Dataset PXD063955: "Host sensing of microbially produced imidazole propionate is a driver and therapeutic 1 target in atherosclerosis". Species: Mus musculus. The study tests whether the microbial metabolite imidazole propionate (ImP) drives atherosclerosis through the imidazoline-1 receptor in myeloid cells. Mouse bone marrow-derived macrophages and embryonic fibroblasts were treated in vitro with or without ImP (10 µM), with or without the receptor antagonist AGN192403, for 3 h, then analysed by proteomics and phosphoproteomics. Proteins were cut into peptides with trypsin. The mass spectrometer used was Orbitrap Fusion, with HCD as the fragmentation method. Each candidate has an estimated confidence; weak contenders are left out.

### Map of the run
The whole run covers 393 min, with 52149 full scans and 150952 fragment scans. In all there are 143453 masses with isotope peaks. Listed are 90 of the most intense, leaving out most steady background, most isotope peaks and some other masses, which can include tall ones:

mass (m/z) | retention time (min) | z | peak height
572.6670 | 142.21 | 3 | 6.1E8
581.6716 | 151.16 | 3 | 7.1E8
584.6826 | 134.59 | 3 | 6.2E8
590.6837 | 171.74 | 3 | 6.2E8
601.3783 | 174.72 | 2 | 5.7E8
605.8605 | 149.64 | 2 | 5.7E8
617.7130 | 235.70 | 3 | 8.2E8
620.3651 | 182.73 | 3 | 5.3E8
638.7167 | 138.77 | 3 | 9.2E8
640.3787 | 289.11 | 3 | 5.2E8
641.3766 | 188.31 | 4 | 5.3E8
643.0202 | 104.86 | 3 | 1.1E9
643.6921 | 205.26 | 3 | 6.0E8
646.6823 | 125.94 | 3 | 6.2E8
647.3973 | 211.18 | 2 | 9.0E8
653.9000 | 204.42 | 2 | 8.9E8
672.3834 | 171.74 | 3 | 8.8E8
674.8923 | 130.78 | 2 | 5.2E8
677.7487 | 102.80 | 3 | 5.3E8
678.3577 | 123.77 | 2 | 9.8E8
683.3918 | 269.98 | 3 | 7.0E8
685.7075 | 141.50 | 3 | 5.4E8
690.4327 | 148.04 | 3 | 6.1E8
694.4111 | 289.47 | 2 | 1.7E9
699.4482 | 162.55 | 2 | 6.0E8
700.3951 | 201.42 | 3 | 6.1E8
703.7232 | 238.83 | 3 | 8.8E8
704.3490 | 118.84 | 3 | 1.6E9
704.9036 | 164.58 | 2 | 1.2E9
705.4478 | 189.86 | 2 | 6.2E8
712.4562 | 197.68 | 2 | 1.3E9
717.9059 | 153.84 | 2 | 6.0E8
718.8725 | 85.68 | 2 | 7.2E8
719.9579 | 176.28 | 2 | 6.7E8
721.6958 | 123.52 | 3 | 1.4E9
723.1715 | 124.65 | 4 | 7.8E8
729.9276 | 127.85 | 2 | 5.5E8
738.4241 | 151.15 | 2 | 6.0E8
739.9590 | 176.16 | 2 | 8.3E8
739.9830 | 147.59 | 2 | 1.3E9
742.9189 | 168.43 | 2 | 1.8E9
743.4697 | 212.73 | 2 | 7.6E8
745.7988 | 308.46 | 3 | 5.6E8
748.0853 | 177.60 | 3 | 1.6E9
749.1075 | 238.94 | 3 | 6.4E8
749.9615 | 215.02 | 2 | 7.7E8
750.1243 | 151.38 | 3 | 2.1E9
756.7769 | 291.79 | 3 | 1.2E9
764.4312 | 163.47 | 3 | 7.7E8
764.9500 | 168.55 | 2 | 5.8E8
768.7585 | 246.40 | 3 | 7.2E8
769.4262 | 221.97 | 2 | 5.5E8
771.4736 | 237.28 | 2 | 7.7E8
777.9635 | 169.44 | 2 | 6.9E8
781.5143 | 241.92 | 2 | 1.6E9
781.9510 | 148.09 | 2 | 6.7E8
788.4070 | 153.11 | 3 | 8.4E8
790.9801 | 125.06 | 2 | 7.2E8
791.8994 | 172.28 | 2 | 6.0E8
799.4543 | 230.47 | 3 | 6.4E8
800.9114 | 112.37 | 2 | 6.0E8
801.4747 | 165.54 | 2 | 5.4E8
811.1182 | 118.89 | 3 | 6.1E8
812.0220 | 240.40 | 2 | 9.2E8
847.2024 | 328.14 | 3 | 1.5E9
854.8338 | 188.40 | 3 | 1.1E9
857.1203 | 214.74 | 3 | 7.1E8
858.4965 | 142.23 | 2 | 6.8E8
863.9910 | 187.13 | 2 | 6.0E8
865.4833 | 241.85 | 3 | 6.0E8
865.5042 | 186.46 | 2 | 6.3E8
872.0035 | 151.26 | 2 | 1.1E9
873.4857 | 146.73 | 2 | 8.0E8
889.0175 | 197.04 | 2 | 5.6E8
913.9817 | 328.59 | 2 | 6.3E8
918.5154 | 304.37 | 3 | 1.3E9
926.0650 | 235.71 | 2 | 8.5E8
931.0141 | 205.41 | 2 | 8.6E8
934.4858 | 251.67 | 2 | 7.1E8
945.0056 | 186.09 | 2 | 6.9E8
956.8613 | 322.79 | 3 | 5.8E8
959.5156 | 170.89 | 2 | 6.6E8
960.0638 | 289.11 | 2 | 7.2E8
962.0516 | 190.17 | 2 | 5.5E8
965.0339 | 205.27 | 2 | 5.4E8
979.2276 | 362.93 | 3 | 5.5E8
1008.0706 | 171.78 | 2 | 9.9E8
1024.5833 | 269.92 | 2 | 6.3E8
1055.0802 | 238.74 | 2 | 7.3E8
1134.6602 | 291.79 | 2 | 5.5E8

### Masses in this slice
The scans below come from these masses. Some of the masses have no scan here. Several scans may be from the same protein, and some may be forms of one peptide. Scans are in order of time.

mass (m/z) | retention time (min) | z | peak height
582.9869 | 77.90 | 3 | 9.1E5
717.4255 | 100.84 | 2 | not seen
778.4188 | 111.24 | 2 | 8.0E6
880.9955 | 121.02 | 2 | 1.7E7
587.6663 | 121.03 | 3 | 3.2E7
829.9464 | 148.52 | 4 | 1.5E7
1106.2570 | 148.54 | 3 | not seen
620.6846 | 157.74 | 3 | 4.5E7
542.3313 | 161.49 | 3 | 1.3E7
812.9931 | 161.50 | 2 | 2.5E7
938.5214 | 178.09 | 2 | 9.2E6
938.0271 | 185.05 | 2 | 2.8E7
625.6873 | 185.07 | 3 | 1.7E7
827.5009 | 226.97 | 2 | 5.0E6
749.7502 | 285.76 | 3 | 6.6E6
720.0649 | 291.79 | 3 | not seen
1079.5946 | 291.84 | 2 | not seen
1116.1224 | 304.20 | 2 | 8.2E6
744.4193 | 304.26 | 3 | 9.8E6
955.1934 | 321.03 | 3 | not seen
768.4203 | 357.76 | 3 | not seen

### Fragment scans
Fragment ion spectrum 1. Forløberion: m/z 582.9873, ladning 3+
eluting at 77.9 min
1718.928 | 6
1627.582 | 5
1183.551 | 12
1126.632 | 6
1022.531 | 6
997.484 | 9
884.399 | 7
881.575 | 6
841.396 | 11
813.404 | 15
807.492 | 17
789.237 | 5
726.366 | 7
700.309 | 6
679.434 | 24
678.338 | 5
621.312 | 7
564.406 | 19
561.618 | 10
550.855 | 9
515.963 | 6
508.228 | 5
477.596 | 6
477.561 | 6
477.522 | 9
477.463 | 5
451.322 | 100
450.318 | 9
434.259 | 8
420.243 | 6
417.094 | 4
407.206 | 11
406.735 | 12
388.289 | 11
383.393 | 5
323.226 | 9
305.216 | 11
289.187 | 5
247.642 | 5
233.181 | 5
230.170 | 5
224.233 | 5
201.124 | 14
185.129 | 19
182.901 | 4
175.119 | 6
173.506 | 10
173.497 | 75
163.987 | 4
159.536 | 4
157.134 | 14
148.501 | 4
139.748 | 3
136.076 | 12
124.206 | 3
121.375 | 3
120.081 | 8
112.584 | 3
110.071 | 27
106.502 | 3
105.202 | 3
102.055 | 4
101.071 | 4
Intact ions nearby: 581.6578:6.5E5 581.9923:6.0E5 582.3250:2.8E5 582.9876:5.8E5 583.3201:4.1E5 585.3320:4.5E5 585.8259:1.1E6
ID: LANNAHGYVGADLK(+304.21) [0.99]
Protein: ATPase family gene 2 protein homolog A (Afg2a, Q3UMC0)
Matched peaks:
451.322: y1
110.071: imm H
679.434: y3
185.129: b2
564.406: y2
807.492: y5
813.404: a8
157.134: a2
136.076: imm Y
1183.551: b12
841.396: b8
305.216: intact tag
997.484: b10
621.312: b6
678.338: b7

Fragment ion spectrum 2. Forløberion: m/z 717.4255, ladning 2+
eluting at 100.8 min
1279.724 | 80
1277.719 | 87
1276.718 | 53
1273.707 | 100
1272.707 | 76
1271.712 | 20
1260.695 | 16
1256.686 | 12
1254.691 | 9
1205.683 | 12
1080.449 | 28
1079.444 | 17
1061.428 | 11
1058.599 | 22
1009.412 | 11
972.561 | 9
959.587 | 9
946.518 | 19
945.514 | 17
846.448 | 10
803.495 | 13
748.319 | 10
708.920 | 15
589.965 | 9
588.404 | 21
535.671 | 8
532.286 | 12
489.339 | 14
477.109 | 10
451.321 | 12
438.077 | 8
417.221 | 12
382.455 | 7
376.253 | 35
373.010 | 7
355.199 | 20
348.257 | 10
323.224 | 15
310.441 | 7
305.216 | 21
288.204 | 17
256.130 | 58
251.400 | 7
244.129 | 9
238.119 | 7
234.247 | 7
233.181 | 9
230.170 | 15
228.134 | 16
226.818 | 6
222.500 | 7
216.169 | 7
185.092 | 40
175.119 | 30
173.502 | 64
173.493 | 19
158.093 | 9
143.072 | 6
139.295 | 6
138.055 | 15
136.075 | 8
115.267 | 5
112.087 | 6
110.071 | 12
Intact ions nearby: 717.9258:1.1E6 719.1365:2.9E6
ID: (+304.21)-AIVQSVGVSGGR [0.99]
Protein: Apoptosis-inducing factor 1, mitochondrial (Aifm1, Q9Z0X1)
Matched peaks:
376.253: b1
175.119: y1
1058.599: y11
588.404: b3
305.216: intact tag
946.518: y10 isotope
945.514: y10
708.920: precursor-NH3^2+
489.339: b2
803.495: b5
532.286: y6
846.448: y9
348.257: a1
959.587: b7
158.093: y1-NH3
112.087: imm R-NH3

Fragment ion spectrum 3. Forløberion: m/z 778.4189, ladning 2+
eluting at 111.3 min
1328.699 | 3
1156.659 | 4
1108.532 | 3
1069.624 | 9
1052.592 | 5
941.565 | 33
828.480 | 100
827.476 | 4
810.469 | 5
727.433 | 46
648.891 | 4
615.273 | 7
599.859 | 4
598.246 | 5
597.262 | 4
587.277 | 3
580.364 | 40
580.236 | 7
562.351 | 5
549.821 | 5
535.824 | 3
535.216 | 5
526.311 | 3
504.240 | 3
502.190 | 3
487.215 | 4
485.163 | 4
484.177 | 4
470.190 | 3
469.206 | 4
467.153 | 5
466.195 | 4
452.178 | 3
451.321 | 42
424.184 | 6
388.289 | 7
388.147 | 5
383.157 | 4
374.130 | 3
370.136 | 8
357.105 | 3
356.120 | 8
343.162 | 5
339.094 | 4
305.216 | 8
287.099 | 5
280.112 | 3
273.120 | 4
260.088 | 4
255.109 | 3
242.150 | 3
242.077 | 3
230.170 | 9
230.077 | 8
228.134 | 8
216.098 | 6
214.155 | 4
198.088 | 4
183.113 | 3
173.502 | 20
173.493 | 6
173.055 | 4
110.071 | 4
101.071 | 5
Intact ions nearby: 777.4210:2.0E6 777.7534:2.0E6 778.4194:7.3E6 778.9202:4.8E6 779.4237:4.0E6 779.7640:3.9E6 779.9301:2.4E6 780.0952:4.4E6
ID: LNDGSQITFEK(+304.21) [0.99]
Protein: Apoptosis-inducing factor 1, mitochondrial (Aifm1, Q9Z0X1)
Matched peaks:
828.480: y4
727.433: y3
451.321: y1
580.364: y2
941.565: y5
1069.624: y6
228.134: b2
305.216: intact tag
230.077: int(ND)
615.273: b6
216.098: int(SQ)
1052.592: y6-NH3
810.469: y4-H2O
562.351: y2-H2O
287.099: int(NDG)
343.162: b3
101.071: imm Q
388.147: int(DGSQ)
598.246: b6-NH3
214.155: int(QI-CO)
469.206: b5-H2O
260.088: int(DGS)
383.157: b4-NH3
173.055: int(DG)
198.088: int(SQ-H2O)
1156.659: y7
597.262: b6-H2O
273.120: int(GSQ)
487.215: b5
374.130: int(NDGS)
526.311: y6-H2O^2+
470.190: b5-NH3
587.277: a6
242.077: int(DGS-H2O)
242.150: int(QI)
1328.699: y9
255.109: int(GSQ-H2O)

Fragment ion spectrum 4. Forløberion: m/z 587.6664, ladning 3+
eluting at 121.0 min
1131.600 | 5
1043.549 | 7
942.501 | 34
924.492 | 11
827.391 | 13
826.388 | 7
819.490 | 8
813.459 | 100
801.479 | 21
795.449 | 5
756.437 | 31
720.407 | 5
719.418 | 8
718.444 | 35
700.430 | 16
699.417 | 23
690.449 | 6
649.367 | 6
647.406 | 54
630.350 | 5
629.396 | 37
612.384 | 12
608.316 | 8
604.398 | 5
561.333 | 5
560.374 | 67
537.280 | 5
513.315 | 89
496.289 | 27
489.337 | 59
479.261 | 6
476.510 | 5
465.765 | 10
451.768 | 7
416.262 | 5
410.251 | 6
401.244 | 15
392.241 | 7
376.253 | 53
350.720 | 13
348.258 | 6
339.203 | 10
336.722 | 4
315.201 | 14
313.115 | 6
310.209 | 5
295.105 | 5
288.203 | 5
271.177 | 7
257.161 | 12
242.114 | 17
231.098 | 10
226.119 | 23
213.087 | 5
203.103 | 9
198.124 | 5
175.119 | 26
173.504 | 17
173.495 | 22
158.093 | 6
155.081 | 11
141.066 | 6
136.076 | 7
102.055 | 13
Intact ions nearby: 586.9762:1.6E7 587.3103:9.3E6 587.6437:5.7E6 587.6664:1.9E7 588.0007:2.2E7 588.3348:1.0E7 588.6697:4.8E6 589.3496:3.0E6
ID: (+304.21)-AIASATEGGSVPQIR [0.99]
Protein: Apoptosis-inducing factor 1, mitochondrial (Aifm1, Q9Z0X1)
Matched peaks:
813.459: y8
513.315: y4
560.374: b3
489.337: b2
647.406: b4
376.253: b1
629.396: b4-H2O
718.444: b5
942.501: y9
756.437: y7
496.289: y4-NH3
175.119: y1
226.119: int(PQ)
699.417: y6
801.479: b6-H2O
700.430: b5-H2O
102.055: imm E
612.384: y5
257.161: y4^2+
924.492: y9-H2O
231.098: int(TE)
339.203: int(PQI)
203.103: int(TE-CO)
819.490: b6
271.177: y2-NH3
1043.549: y10
690.449: a5
348.258: a1
158.093: y1-NH3
198.124: int(PQ-CO)
416.262: y3
213.087: int(TE-H2O)
1131.600: b10-H2O
795.449: y8-H2O
288.203: y2
Probable co-eluting peptide: (+304.21)-AGAGSATLSMAYAGAR (3+), giving y5 537.280, b4 561.333, y6 608.316, y8 826.388

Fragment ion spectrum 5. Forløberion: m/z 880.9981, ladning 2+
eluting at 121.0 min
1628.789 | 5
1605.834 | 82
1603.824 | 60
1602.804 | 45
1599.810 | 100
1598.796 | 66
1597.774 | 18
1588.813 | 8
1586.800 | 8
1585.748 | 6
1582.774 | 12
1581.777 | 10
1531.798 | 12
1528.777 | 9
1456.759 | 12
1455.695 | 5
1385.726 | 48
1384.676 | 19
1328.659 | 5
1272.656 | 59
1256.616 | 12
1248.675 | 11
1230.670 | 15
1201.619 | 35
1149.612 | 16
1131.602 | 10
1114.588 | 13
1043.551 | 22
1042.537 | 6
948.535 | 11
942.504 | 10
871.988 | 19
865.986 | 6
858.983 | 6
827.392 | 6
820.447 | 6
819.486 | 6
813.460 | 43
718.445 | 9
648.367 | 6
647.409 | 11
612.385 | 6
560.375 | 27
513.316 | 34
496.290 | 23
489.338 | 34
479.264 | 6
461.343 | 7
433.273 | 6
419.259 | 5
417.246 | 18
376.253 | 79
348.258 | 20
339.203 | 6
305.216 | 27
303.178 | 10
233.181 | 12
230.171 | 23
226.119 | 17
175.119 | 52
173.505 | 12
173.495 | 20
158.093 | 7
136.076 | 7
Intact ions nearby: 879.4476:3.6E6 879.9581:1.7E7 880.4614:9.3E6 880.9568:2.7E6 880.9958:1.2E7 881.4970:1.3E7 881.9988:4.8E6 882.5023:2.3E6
Same neutral mass as scan 4, at another charge and at about the same time. The peaks in common include scan 4's b5, b6, y1, y4, y5, y8, y9 and y10.
ID: (+304.21)-AIASATEGGSVPQIR [0.99]
Protein: Apoptosis-inducing factor 1, mitochondrial (Aifm1, Q9Z0X1)
Matched peaks:
376.253: b1
1272.656: y13
175.119: y1
813.460: y8
1201.619: y12
513.316: y4
489.338: b2
305.216: intact tag
560.375: b3
496.290: y4-NH3
1043.551: y10
348.258: a1
871.988: precursor-H2O^2+
226.119: int(PQ)
1149.612: b10
1230.670: b11-H2O
1114.588: y11
1456.759: b13-NH3
647.409: b4
948.535: b7
1248.675: b11
942.504: y9
1131.602: b10-H2O
718.445: b5
158.093: y1-NH3
461.343: a2
819.486: b6
612.385: y5
339.203: int(PQI)

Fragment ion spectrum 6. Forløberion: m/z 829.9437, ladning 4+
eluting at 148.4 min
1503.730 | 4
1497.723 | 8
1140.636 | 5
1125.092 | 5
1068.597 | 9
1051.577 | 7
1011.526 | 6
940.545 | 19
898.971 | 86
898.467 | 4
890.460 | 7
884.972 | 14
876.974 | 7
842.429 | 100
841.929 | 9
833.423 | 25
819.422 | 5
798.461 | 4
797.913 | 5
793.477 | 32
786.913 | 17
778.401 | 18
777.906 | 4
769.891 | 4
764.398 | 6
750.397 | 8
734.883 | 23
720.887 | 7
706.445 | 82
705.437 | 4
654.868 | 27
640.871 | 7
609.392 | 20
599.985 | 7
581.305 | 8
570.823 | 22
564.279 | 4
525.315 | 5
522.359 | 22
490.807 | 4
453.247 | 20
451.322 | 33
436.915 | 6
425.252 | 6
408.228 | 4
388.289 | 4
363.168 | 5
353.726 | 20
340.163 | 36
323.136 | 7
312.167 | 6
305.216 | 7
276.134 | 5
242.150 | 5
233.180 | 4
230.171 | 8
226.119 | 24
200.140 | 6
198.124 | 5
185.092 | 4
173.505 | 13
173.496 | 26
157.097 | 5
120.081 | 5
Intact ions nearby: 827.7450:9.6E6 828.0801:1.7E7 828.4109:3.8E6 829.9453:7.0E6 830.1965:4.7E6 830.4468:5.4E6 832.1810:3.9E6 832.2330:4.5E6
ID: (+304.21)-K(+304.21)ENC(+57.02)PAC(+57.02)SQLPQNIQFSPSAK(+304.21) [0.99]
Protein: NEDD8-activating enzyme E1 catalytic subunit (Uba3, Q8C878)
Matched peaks:
842.429: b9^2+
898.971: b10^2+
706.445: y4
340.163: int(PQN)
451.322: y1
793.477: y5
654.868: b6^2+
833.423: b9-H2O^2+
226.119: int(PQ)
734.883: b7^2+
570.823: b4^2+
522.359: y2
609.392: y3
353.726: y4^2+
453.247: int(LPQN)
940.545: y6
778.401: b8^2+
1068.597: y7
581.305: int(PQNIQ)
305.216: intact tag
1051.577: y7-NH3
890.460: b10-NH3^2+
1011.526: b12^2+
198.124: int(PQ-CO)
157.097: int(SP-CO)
1125.092: b14^2+
120.081: imm F
1140.636: b4
242.150: int(QL)
276.134: int(QF)
363.168: int(QFS)
490.807: b3^2+
185.092: int(SP)
769.891: b8-NH3^2+

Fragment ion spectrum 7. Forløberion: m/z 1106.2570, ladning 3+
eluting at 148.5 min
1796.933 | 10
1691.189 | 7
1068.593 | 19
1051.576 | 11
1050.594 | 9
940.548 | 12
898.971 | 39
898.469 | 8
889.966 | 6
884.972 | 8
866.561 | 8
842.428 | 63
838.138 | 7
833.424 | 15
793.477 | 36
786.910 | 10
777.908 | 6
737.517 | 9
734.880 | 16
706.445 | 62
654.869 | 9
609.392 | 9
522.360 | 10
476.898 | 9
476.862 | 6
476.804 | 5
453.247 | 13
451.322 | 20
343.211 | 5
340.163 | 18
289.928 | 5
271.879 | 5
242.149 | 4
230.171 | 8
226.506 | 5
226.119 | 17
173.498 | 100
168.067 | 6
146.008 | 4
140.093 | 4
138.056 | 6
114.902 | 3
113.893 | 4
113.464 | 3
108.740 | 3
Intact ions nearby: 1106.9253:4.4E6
The same neutral mass as scan 6, at another charge and at about the same time. Shared peaks include scan 6's b9^2+, b10^2+, y1, y2, y3, y4, y5 and y6.
ID: (+304.21)-K(+304.21)ENC(+57.02)PAC(+57.02)SQLPQNIQFSPSAK(+304.21) [0.99]
Protein: NEDD8-activating enzyme E1 catalytic subunit (Uba3, Q8C878)
Matched peaks:
842.428: b9^2+
706.445: y4
898.971: b10^2+
793.477: y5
451.322: y1
340.163: int(PQN)
226.119: int(PQ)
734.880: b7^2+
833.424: b9-H2O^2+
453.247: int(LPQN)
940.548: y6
1051.576: y7-NH3
522.360: y2
1796.933: b10
654.869: b6^2+
1050.594: y7-H2O
737.517: b1
609.392: y3
866.561: b2
889.966: b10-H2O^2+
242.149: int(QL)

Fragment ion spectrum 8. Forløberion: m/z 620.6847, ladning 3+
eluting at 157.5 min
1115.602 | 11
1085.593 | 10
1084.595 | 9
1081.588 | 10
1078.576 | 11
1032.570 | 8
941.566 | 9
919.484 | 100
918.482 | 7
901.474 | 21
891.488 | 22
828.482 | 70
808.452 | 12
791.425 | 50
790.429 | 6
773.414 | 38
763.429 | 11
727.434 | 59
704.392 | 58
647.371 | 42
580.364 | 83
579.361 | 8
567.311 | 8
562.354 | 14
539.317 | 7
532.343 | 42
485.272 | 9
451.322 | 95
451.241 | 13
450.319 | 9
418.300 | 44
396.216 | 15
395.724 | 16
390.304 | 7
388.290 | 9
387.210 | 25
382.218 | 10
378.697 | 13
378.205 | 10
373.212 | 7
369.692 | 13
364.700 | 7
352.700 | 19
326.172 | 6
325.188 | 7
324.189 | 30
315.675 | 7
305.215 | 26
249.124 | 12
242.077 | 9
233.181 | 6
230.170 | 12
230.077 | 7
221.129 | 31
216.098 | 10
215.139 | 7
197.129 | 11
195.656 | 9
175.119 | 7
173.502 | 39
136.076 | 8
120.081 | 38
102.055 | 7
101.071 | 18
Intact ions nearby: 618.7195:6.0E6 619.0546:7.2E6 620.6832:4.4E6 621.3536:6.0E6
Compared with scan 3, the neutral mass is about 304.21 Da heavier. The peaks in common include scan 3's y1, y2, y3, y4 and y5. Shifted by that mass: scan 3's b2 to 532.343, b3 to 647.371, b5 to 791.425, b6 to 919.484.
ID: (+304.21)-LNDGSQITFEK(+304.21) [0.99]
Protein: Apoptosis-inducing factor 1, mitochondrial (Aifm1, Q9Z0X1)
Matched peaks:
919.484: b6
451.322: y1
580.364: y2
828.482: y4
727.434: y3
704.392: b4
791.425: b5
418.300: b1
532.343: b2
647.371: b3
773.414: b5-H2O
120.081: imm F
221.129: int(TF-CO)
305.215: intact tag
891.488: a6
901.474: b6-H2O
101.071: imm Q
562.354: y2-H2O
249.124: int(TF)
763.429: a5
1115.602: b8-H2O
197.129: int(IT-H2O)
216.098: int(SQ)
941.566: y5
1032.570: b7
390.304: a1
230.077: int(ND)
102.055: imm E
215.139: int(IT)

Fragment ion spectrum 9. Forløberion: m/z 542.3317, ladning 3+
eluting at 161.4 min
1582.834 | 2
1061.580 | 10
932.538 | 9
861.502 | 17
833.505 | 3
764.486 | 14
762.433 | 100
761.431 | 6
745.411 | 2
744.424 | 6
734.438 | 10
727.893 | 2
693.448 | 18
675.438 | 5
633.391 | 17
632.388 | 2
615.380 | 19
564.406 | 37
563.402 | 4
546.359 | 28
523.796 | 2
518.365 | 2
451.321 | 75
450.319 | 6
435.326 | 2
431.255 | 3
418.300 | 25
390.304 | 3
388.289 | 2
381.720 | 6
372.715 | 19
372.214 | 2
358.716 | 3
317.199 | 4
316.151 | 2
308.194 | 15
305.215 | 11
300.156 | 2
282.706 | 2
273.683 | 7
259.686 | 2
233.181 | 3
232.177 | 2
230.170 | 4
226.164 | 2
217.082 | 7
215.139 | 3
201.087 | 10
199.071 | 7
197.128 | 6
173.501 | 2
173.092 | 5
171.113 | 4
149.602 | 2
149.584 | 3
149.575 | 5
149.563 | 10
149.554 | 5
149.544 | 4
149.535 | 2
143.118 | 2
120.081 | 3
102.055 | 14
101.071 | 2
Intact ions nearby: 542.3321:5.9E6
ID: (+304.21)-LQSEVAELK(+304.21) [0.99]
Protein: IST1 homolog (Ist1, Q9CX00)
Matched peaks:
762.433: b4
451.321: y1
564.406: y2
546.359: b2
418.300: b1
615.380: b3-H2O
693.448: y3
633.391: b3
861.502: b5
764.486: y4
102.055: imm E
305.215: intact tag
201.087: int(AE)
734.438: a4
1061.580: b7
932.538: b6
217.082: int(SE)
199.071: int(SE-H2O)
744.424: b4-H2O
173.092: int(AE-CO)
675.438: y3-H2O
171.113: int(VA)
390.304: a1
833.505: a5
101.071: imm Q
143.118: int(VA-CO)
282.706: y2^2+
316.151: int(SEV)
226.164: y1^2+
518.365: a2
300.156: int(EVA)
745.411: b4-NH3

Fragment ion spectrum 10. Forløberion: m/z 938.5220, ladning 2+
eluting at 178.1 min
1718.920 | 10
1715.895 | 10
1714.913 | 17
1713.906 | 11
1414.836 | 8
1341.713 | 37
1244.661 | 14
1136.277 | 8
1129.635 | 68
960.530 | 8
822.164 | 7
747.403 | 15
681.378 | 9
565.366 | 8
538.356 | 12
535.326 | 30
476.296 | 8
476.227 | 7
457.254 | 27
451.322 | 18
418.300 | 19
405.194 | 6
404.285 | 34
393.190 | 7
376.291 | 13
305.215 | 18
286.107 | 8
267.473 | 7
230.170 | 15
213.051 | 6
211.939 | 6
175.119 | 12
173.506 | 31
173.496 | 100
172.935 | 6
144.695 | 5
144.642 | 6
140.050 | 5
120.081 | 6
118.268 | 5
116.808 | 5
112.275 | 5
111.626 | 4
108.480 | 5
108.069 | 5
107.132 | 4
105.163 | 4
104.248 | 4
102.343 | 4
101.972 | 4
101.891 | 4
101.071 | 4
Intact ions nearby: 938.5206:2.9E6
ID: (+304.21)-VMPN(+0.98)AIVQSVGVSGGR [0.60]
Protein: Apoptosis-inducing factor 1, mitochondrial (Aifm1, Q9Z0X1), if the peptide is right
Matched peaks:
1129.635: y12
1341.713: y14
404.285: b1
535.326: b2
457.254: y5-H2O
305.215: intact tag
747.403: b4
1244.661: y13
376.291: a1
175.119: y1
101.071: imm Q

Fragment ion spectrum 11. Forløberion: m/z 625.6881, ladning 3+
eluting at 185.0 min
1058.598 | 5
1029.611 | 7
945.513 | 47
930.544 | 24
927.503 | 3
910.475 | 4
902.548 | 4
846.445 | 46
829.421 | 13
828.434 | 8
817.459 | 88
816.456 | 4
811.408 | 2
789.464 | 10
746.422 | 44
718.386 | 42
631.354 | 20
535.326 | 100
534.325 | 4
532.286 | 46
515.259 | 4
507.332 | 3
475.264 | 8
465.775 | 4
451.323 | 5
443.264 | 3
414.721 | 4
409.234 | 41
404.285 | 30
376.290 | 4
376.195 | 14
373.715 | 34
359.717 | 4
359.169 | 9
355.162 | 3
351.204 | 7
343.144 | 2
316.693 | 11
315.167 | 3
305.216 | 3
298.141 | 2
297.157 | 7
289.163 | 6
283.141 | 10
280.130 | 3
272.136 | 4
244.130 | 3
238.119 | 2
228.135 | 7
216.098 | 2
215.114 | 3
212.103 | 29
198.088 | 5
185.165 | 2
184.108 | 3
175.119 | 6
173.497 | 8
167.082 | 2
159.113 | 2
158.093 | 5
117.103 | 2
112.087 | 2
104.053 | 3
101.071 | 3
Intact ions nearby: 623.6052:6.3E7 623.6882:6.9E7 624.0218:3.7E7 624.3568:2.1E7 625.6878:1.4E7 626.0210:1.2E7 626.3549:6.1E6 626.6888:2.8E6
Relative to scan 2, this peptide measures about 441.21 Da heavier. Recurring here: scan 2's y1, y6, y9, y10 and y11. Moved by the same mass: scan 2's b1 to 817.459 (b5 here), b2 to 930.544 (b6 here), b3 to 1029.611 (b7 here).
ID: (+304.21)-VMPNAIVQSVGVSGGR [0.99]
Protein: Apoptosis-inducing factor 1, mitochondrial (Aifm1, Q9Z0X1)
Matched peaks:
535.326: b2
817.459: b5
945.513: y10
532.286: y6
846.445: y9
746.422: b4
718.386: y8
404.285: b1
212.103: int(PN)
930.544: b6
631.354: y7
376.195: y4
829.421: y9-NH3
789.464: a5
283.141: int(PNA)
359.169: y4-NH3
828.434: y9-H2O
475.264: y5
228.135: int(VQ)
297.157: int(VQS-H2O)
1029.611: b7
289.163: y3
175.119: y1
158.093: y1-NH3
1058.598: y11
198.088: int(QS-H2O)
376.290: a1
515.259: y6-NH3
414.721: y9-H2O^2+
272.136: y3-NH3
902.548: a6
927.503: y10-H2O
244.130: int(SVG)
305.216: intact tag
215.114: y2-NH3
184.108: int(PN-CO)
315.167: int(VQS)
101.071: imm Q
507.332: a2
104.053: imm M
112.087: imm R-NH3
343.144: int(MPN)
216.098: int(QS)

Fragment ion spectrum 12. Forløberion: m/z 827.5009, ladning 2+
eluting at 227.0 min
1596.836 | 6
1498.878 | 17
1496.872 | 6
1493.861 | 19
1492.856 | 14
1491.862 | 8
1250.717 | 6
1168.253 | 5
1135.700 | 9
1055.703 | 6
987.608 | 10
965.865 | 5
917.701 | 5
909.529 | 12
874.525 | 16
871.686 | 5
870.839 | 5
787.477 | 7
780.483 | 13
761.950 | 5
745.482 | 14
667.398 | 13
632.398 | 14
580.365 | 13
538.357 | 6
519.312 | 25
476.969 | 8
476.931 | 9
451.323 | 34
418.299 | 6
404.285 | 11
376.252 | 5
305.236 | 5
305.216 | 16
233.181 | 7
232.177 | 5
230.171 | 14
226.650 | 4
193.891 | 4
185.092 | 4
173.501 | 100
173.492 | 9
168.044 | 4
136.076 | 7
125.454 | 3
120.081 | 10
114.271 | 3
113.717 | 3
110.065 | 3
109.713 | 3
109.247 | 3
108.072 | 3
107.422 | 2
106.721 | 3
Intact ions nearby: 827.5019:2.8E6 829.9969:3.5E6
ID: (+304.21)-VDLIELSEK(+304.21) [0.99]
Protein: Protein virilizer homolog (Virma, A2AIV2)
Matched peaks:
451.323: y1
519.312: b2
305.216: intact tag
874.525: b5
745.482: b4
632.398: b3
667.398: y3
580.365: y2
780.483: y4
909.529: y5
404.285: b1
987.608: b6
1135.700: y7
1250.717: y8

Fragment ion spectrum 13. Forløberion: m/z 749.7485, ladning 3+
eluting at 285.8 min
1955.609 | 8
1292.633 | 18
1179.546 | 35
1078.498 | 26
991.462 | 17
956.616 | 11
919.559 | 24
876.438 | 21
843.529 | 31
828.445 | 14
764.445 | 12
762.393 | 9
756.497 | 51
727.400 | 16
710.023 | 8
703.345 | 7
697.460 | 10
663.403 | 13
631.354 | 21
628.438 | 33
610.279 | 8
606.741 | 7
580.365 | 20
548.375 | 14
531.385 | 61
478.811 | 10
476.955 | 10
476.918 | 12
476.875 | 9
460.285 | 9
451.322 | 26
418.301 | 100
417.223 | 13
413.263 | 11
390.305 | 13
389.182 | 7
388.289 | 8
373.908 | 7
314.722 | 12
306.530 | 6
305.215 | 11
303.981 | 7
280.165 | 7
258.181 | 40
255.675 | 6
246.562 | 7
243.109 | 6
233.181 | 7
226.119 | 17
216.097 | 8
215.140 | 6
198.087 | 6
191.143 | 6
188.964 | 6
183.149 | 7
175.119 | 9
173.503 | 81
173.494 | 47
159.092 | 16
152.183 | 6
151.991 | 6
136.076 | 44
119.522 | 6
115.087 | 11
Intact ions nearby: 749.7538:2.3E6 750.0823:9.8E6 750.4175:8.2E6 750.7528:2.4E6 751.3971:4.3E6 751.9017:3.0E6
ID: (+304.21)-ILPQYLSNWTM(+15.99)EK(+304.21) [0.99]
Protein: Apoptosis-inducing factor 1, mitochondrial (Aifm1, Q9Z0X1)
Matched peaks:
418.301: b1
531.385: b2
756.497: b4
136.076: imm Y
628.438: b3
451.322: y1
919.559: b5
580.365: y2
727.400: y3
159.092: imm W
828.445: y4
663.403: y3-CH4SO
390.305: a1
764.445: y4-CH4SO
305.215: intact tag
389.182: int(PQY)
703.345: int(PQYLSN)
Probable co-eluting peptide: (+304.21)-IPLSQLLTSDNMTINQR (3+), giving y1 175.119, y3 417.223, y5 631.354, y6 762.393, b5 843.529, y7 876.438, b6 956.616, y8 991.462, y9 1078.498, y10 1179.546, y11 1292.633

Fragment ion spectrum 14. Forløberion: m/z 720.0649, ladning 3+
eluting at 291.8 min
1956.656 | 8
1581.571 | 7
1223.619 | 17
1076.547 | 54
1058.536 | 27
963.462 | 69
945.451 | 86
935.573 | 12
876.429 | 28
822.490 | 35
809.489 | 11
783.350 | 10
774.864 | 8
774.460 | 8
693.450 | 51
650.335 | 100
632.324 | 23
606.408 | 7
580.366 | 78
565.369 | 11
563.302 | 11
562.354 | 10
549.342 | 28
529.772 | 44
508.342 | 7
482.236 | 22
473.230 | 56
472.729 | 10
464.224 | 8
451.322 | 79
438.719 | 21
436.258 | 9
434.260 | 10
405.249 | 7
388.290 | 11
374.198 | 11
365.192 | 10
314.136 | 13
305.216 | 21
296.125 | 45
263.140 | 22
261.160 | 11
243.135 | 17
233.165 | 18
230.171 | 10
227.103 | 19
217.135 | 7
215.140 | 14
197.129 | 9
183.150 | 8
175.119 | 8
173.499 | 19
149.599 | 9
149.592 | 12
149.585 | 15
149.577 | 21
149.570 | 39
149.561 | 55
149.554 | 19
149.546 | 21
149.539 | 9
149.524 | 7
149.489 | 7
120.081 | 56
ID: (+304.21)-EESPESLFLELEK(+304.21) [0.99]
Protein: Protein virilizer homolog (Virma, A2AIV2)
Matched peaks:
650.335: b3
945.451: b6-H2O
451.322: y1
580.366: y2
963.462: b6
120.081: imm F
1076.547: b7
693.450: y3
296.125: int(ESP-H2O)
822.490: y4
876.429: b5
1058.536: b7-H2O
632.324: b3-H2O
305.216: intact tag
227.103: int(PE)
233.165: int(LF-CO)
243.135: int(LE)
1223.619: b8
215.140: int(LE-CO)
314.136: int(ESP)
935.573: y5
261.160: int(LF)
563.302: b2
434.260: b1
562.354: y2-H2O

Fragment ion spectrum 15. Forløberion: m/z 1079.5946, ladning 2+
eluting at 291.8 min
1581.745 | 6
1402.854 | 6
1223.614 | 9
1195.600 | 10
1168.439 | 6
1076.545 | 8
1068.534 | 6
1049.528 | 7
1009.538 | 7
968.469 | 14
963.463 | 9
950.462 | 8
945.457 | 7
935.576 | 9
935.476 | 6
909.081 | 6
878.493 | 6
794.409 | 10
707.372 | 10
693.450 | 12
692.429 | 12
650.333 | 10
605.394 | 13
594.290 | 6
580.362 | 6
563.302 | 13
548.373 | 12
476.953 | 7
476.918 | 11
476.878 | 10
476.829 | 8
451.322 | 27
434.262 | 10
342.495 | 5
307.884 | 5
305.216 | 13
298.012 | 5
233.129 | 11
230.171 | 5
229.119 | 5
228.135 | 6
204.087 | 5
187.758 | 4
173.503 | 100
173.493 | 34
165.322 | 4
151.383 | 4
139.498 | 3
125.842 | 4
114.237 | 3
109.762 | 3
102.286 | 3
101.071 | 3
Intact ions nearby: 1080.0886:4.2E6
Same neutral mass as scan 14, in a different charge state and at about the same time. Recurring here: scan 14's b3, b6, b7, b8, y1, y2, y3 and y5.
ID: (+304.21)-EESPESLFLELEK(+304.21) [0.99]
Protein: Protein virilizer homolog (Virma, A2AIV2)
Matched peaks:
451.322: y1
305.216: intact tag
563.302: b2
693.450: y3
650.333: b3
434.262: b1
1223.614: b8
935.576: y5
963.463: b6
1076.545: b7
945.457: b6-H2O
580.362: y2

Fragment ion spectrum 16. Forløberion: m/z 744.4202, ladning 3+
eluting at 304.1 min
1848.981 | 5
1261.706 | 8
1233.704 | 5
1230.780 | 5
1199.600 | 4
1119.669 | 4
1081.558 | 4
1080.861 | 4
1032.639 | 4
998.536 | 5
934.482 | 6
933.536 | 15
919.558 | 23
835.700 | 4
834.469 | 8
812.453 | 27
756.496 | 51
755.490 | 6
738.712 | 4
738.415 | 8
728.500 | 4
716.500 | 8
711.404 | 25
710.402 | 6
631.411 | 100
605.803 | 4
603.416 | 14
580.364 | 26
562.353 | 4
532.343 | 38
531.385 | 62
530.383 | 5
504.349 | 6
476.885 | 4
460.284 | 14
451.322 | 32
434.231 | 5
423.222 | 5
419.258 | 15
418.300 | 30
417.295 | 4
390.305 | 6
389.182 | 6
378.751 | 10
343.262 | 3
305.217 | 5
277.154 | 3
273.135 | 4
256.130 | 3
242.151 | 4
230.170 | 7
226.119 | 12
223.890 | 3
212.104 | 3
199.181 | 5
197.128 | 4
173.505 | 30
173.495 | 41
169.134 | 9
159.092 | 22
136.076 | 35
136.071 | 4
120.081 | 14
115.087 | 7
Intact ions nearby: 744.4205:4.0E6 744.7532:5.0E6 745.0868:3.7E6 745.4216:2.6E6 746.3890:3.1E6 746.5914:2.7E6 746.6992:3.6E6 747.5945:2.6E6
Relative to scan 13, this peptide measures about 15.98 Da lighter. Recurring here: that scan's b1, b2, b4, b5, y1 and y2. Moved by the same mass: scan 13's y3 to 711.404, y4 to 812.453.
ID: (+304.21)-ILPQYLSNWTMEK(+304.21) [0.99]
Protein: Apoptosis-inducing factor 1, mitochondrial (Aifm1, Q9Z0X1)
Matched peaks:
531.385: b2
756.496: b4
136.076: imm Y
451.322: y1
418.300: b1
812.453: y4
580.364: y2
711.404: y3
919.558: b5
159.092: imm W
226.119: int(PQ)
738.415: precursor-H2O^3+
389.182: int(PQY)
390.305: a1
305.217: intact tag
998.536: y5
1233.704: b8
1119.669: b7
1032.639: b6
1199.600: y7
562.353: y2-H2O
728.500: a4
277.154: int(YL)

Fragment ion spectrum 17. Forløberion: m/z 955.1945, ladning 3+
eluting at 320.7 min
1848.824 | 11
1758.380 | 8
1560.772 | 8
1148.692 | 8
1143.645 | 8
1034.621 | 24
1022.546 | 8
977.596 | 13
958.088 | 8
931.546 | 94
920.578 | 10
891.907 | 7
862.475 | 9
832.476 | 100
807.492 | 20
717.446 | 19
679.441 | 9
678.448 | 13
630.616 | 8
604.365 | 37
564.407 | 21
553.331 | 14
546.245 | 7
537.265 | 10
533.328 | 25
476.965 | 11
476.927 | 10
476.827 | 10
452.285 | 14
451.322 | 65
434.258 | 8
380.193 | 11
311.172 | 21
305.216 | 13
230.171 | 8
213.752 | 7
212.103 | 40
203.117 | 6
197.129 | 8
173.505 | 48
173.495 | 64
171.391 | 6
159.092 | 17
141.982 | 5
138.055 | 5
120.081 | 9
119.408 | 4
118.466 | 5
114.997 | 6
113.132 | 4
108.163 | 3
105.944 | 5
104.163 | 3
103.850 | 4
ID: (+304.21)-EVAIDVPNVSWSDIGGLENIK(+304.21) [0.99]
Protein: ATPase family gene 2 protein homolog A (Afg2a, Q3UMC0)
Matched peaks:
832.476: b5
931.546: b6
451.322: y1
212.103: int(PN)
604.365: b3
533.328: b2
1034.621: y7
564.407: y2
311.172: int(VPN)
807.492: y4
717.446: b4
159.092: imm W
305.216: intact tag
678.448: y3
977.596: y6
920.578: y5
434.258: b1
197.129: int(VP)

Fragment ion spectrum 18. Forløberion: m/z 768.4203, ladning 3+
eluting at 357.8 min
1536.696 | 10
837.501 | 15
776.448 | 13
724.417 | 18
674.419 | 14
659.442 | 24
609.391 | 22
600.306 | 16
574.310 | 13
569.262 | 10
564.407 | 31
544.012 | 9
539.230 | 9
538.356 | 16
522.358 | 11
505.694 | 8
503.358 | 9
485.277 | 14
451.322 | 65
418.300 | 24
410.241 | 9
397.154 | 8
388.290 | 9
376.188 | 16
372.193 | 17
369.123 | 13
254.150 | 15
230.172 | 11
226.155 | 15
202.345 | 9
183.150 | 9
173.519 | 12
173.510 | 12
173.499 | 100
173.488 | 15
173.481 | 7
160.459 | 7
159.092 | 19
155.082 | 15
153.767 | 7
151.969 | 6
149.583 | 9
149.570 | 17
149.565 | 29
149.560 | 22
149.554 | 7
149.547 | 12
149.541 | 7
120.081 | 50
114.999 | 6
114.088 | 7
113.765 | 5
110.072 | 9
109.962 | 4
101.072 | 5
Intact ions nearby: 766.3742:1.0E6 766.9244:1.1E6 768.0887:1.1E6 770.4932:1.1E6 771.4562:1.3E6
ID: unidentified

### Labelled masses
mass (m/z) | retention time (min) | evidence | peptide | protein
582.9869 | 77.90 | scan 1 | LANNAHGYVGADLK(+304.21) | Afg2a
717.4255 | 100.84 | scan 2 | (+304.21)-AIVQSVGVSGGR | Aifm1
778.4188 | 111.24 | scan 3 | LNDGSQITFEK(+304.21) | Aifm1
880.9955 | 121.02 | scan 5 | (+304.21)-AIASATEGGSVPQIR | Aifm1
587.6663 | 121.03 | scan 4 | (+304.21)-AIASATEGGSVPQIR | Aifm1
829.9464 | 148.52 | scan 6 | (+304.21)-K(+304.21)ENC(+57.02)PAC(+57.02)SQLPQNIQFSPSAK(+304.21) | Uba3
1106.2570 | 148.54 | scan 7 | (+304.21)-K(+304.21)ENC(+57.02)PAC(+57.02)SQLPQNIQFSPSAK(+304.21) | Uba3
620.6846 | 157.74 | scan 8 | (+304.21)-LNDGSQITFEK(+304.21) | Aifm1
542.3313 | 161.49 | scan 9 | (+304.21)-LQSEVAELK(+304.21) | Ist1
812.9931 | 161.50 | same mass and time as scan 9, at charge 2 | (+304.21)-LQSEVAELK(+304.21) | Ist1
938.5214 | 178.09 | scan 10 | (+304.21)-VMPN(+0.98)AIVQSVGVSGGR (uncertain) | Aifm1, if the peptide is right
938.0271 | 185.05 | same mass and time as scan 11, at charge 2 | (+304.21)-VMPNAIVQSVGVSGGR | Aifm1
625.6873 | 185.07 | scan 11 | (+304.21)-VMPNAIVQSVGVSGGR | Aifm1
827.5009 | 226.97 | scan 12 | (+304.21)-VDLIELSEK(+304.21) | Virma
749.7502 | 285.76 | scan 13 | (+304.21)-ILPQYLSNWTM(+15.99)EK(+304.21) | Aifm1
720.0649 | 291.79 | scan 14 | (+304.21)-EESPESLFLELEK(+304.21) | Virma
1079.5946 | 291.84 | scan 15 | (+304.21)-EESPESLFLELEK(+304.21) | Virma
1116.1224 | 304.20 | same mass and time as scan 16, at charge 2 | (+304.21)-ILPQYLSNWTMEK(+304.21) | Aifm1
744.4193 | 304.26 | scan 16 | (+304.21)-ILPQYLSNWTMEK(+304.21) | Aifm1
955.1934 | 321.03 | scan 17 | (+304.21)-EVAIDVPNVSWSDIGGLENIK(+304.21) | Afg2a
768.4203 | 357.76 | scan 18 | unlabelled | -

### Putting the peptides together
- Scans 1 and 17: 2 peptides of ATPase family gene 2 protein homolog A (Afg2a, Q3UMC0). These scans cover residues 552-565 and 616-636 of its 893 residues.
- Scans 2, 3, 4, 5, 8, 11, 13 and 16: 5 peptides of Apoptosis-inducing factor 1, mitochondrial (Aifm1, Q9Z0X1). These scans cover residues 112-126, 244-254, 342-354 and 362-377 of its 612 residues. Scan 10 may belong here too.
- Scans 12, 14 and 15: 2 peptides of Protein virilizer homolog (Virma, A2AIV2). These scans cover residues 1445-1457 and 1549-1557 of its 1811 residues.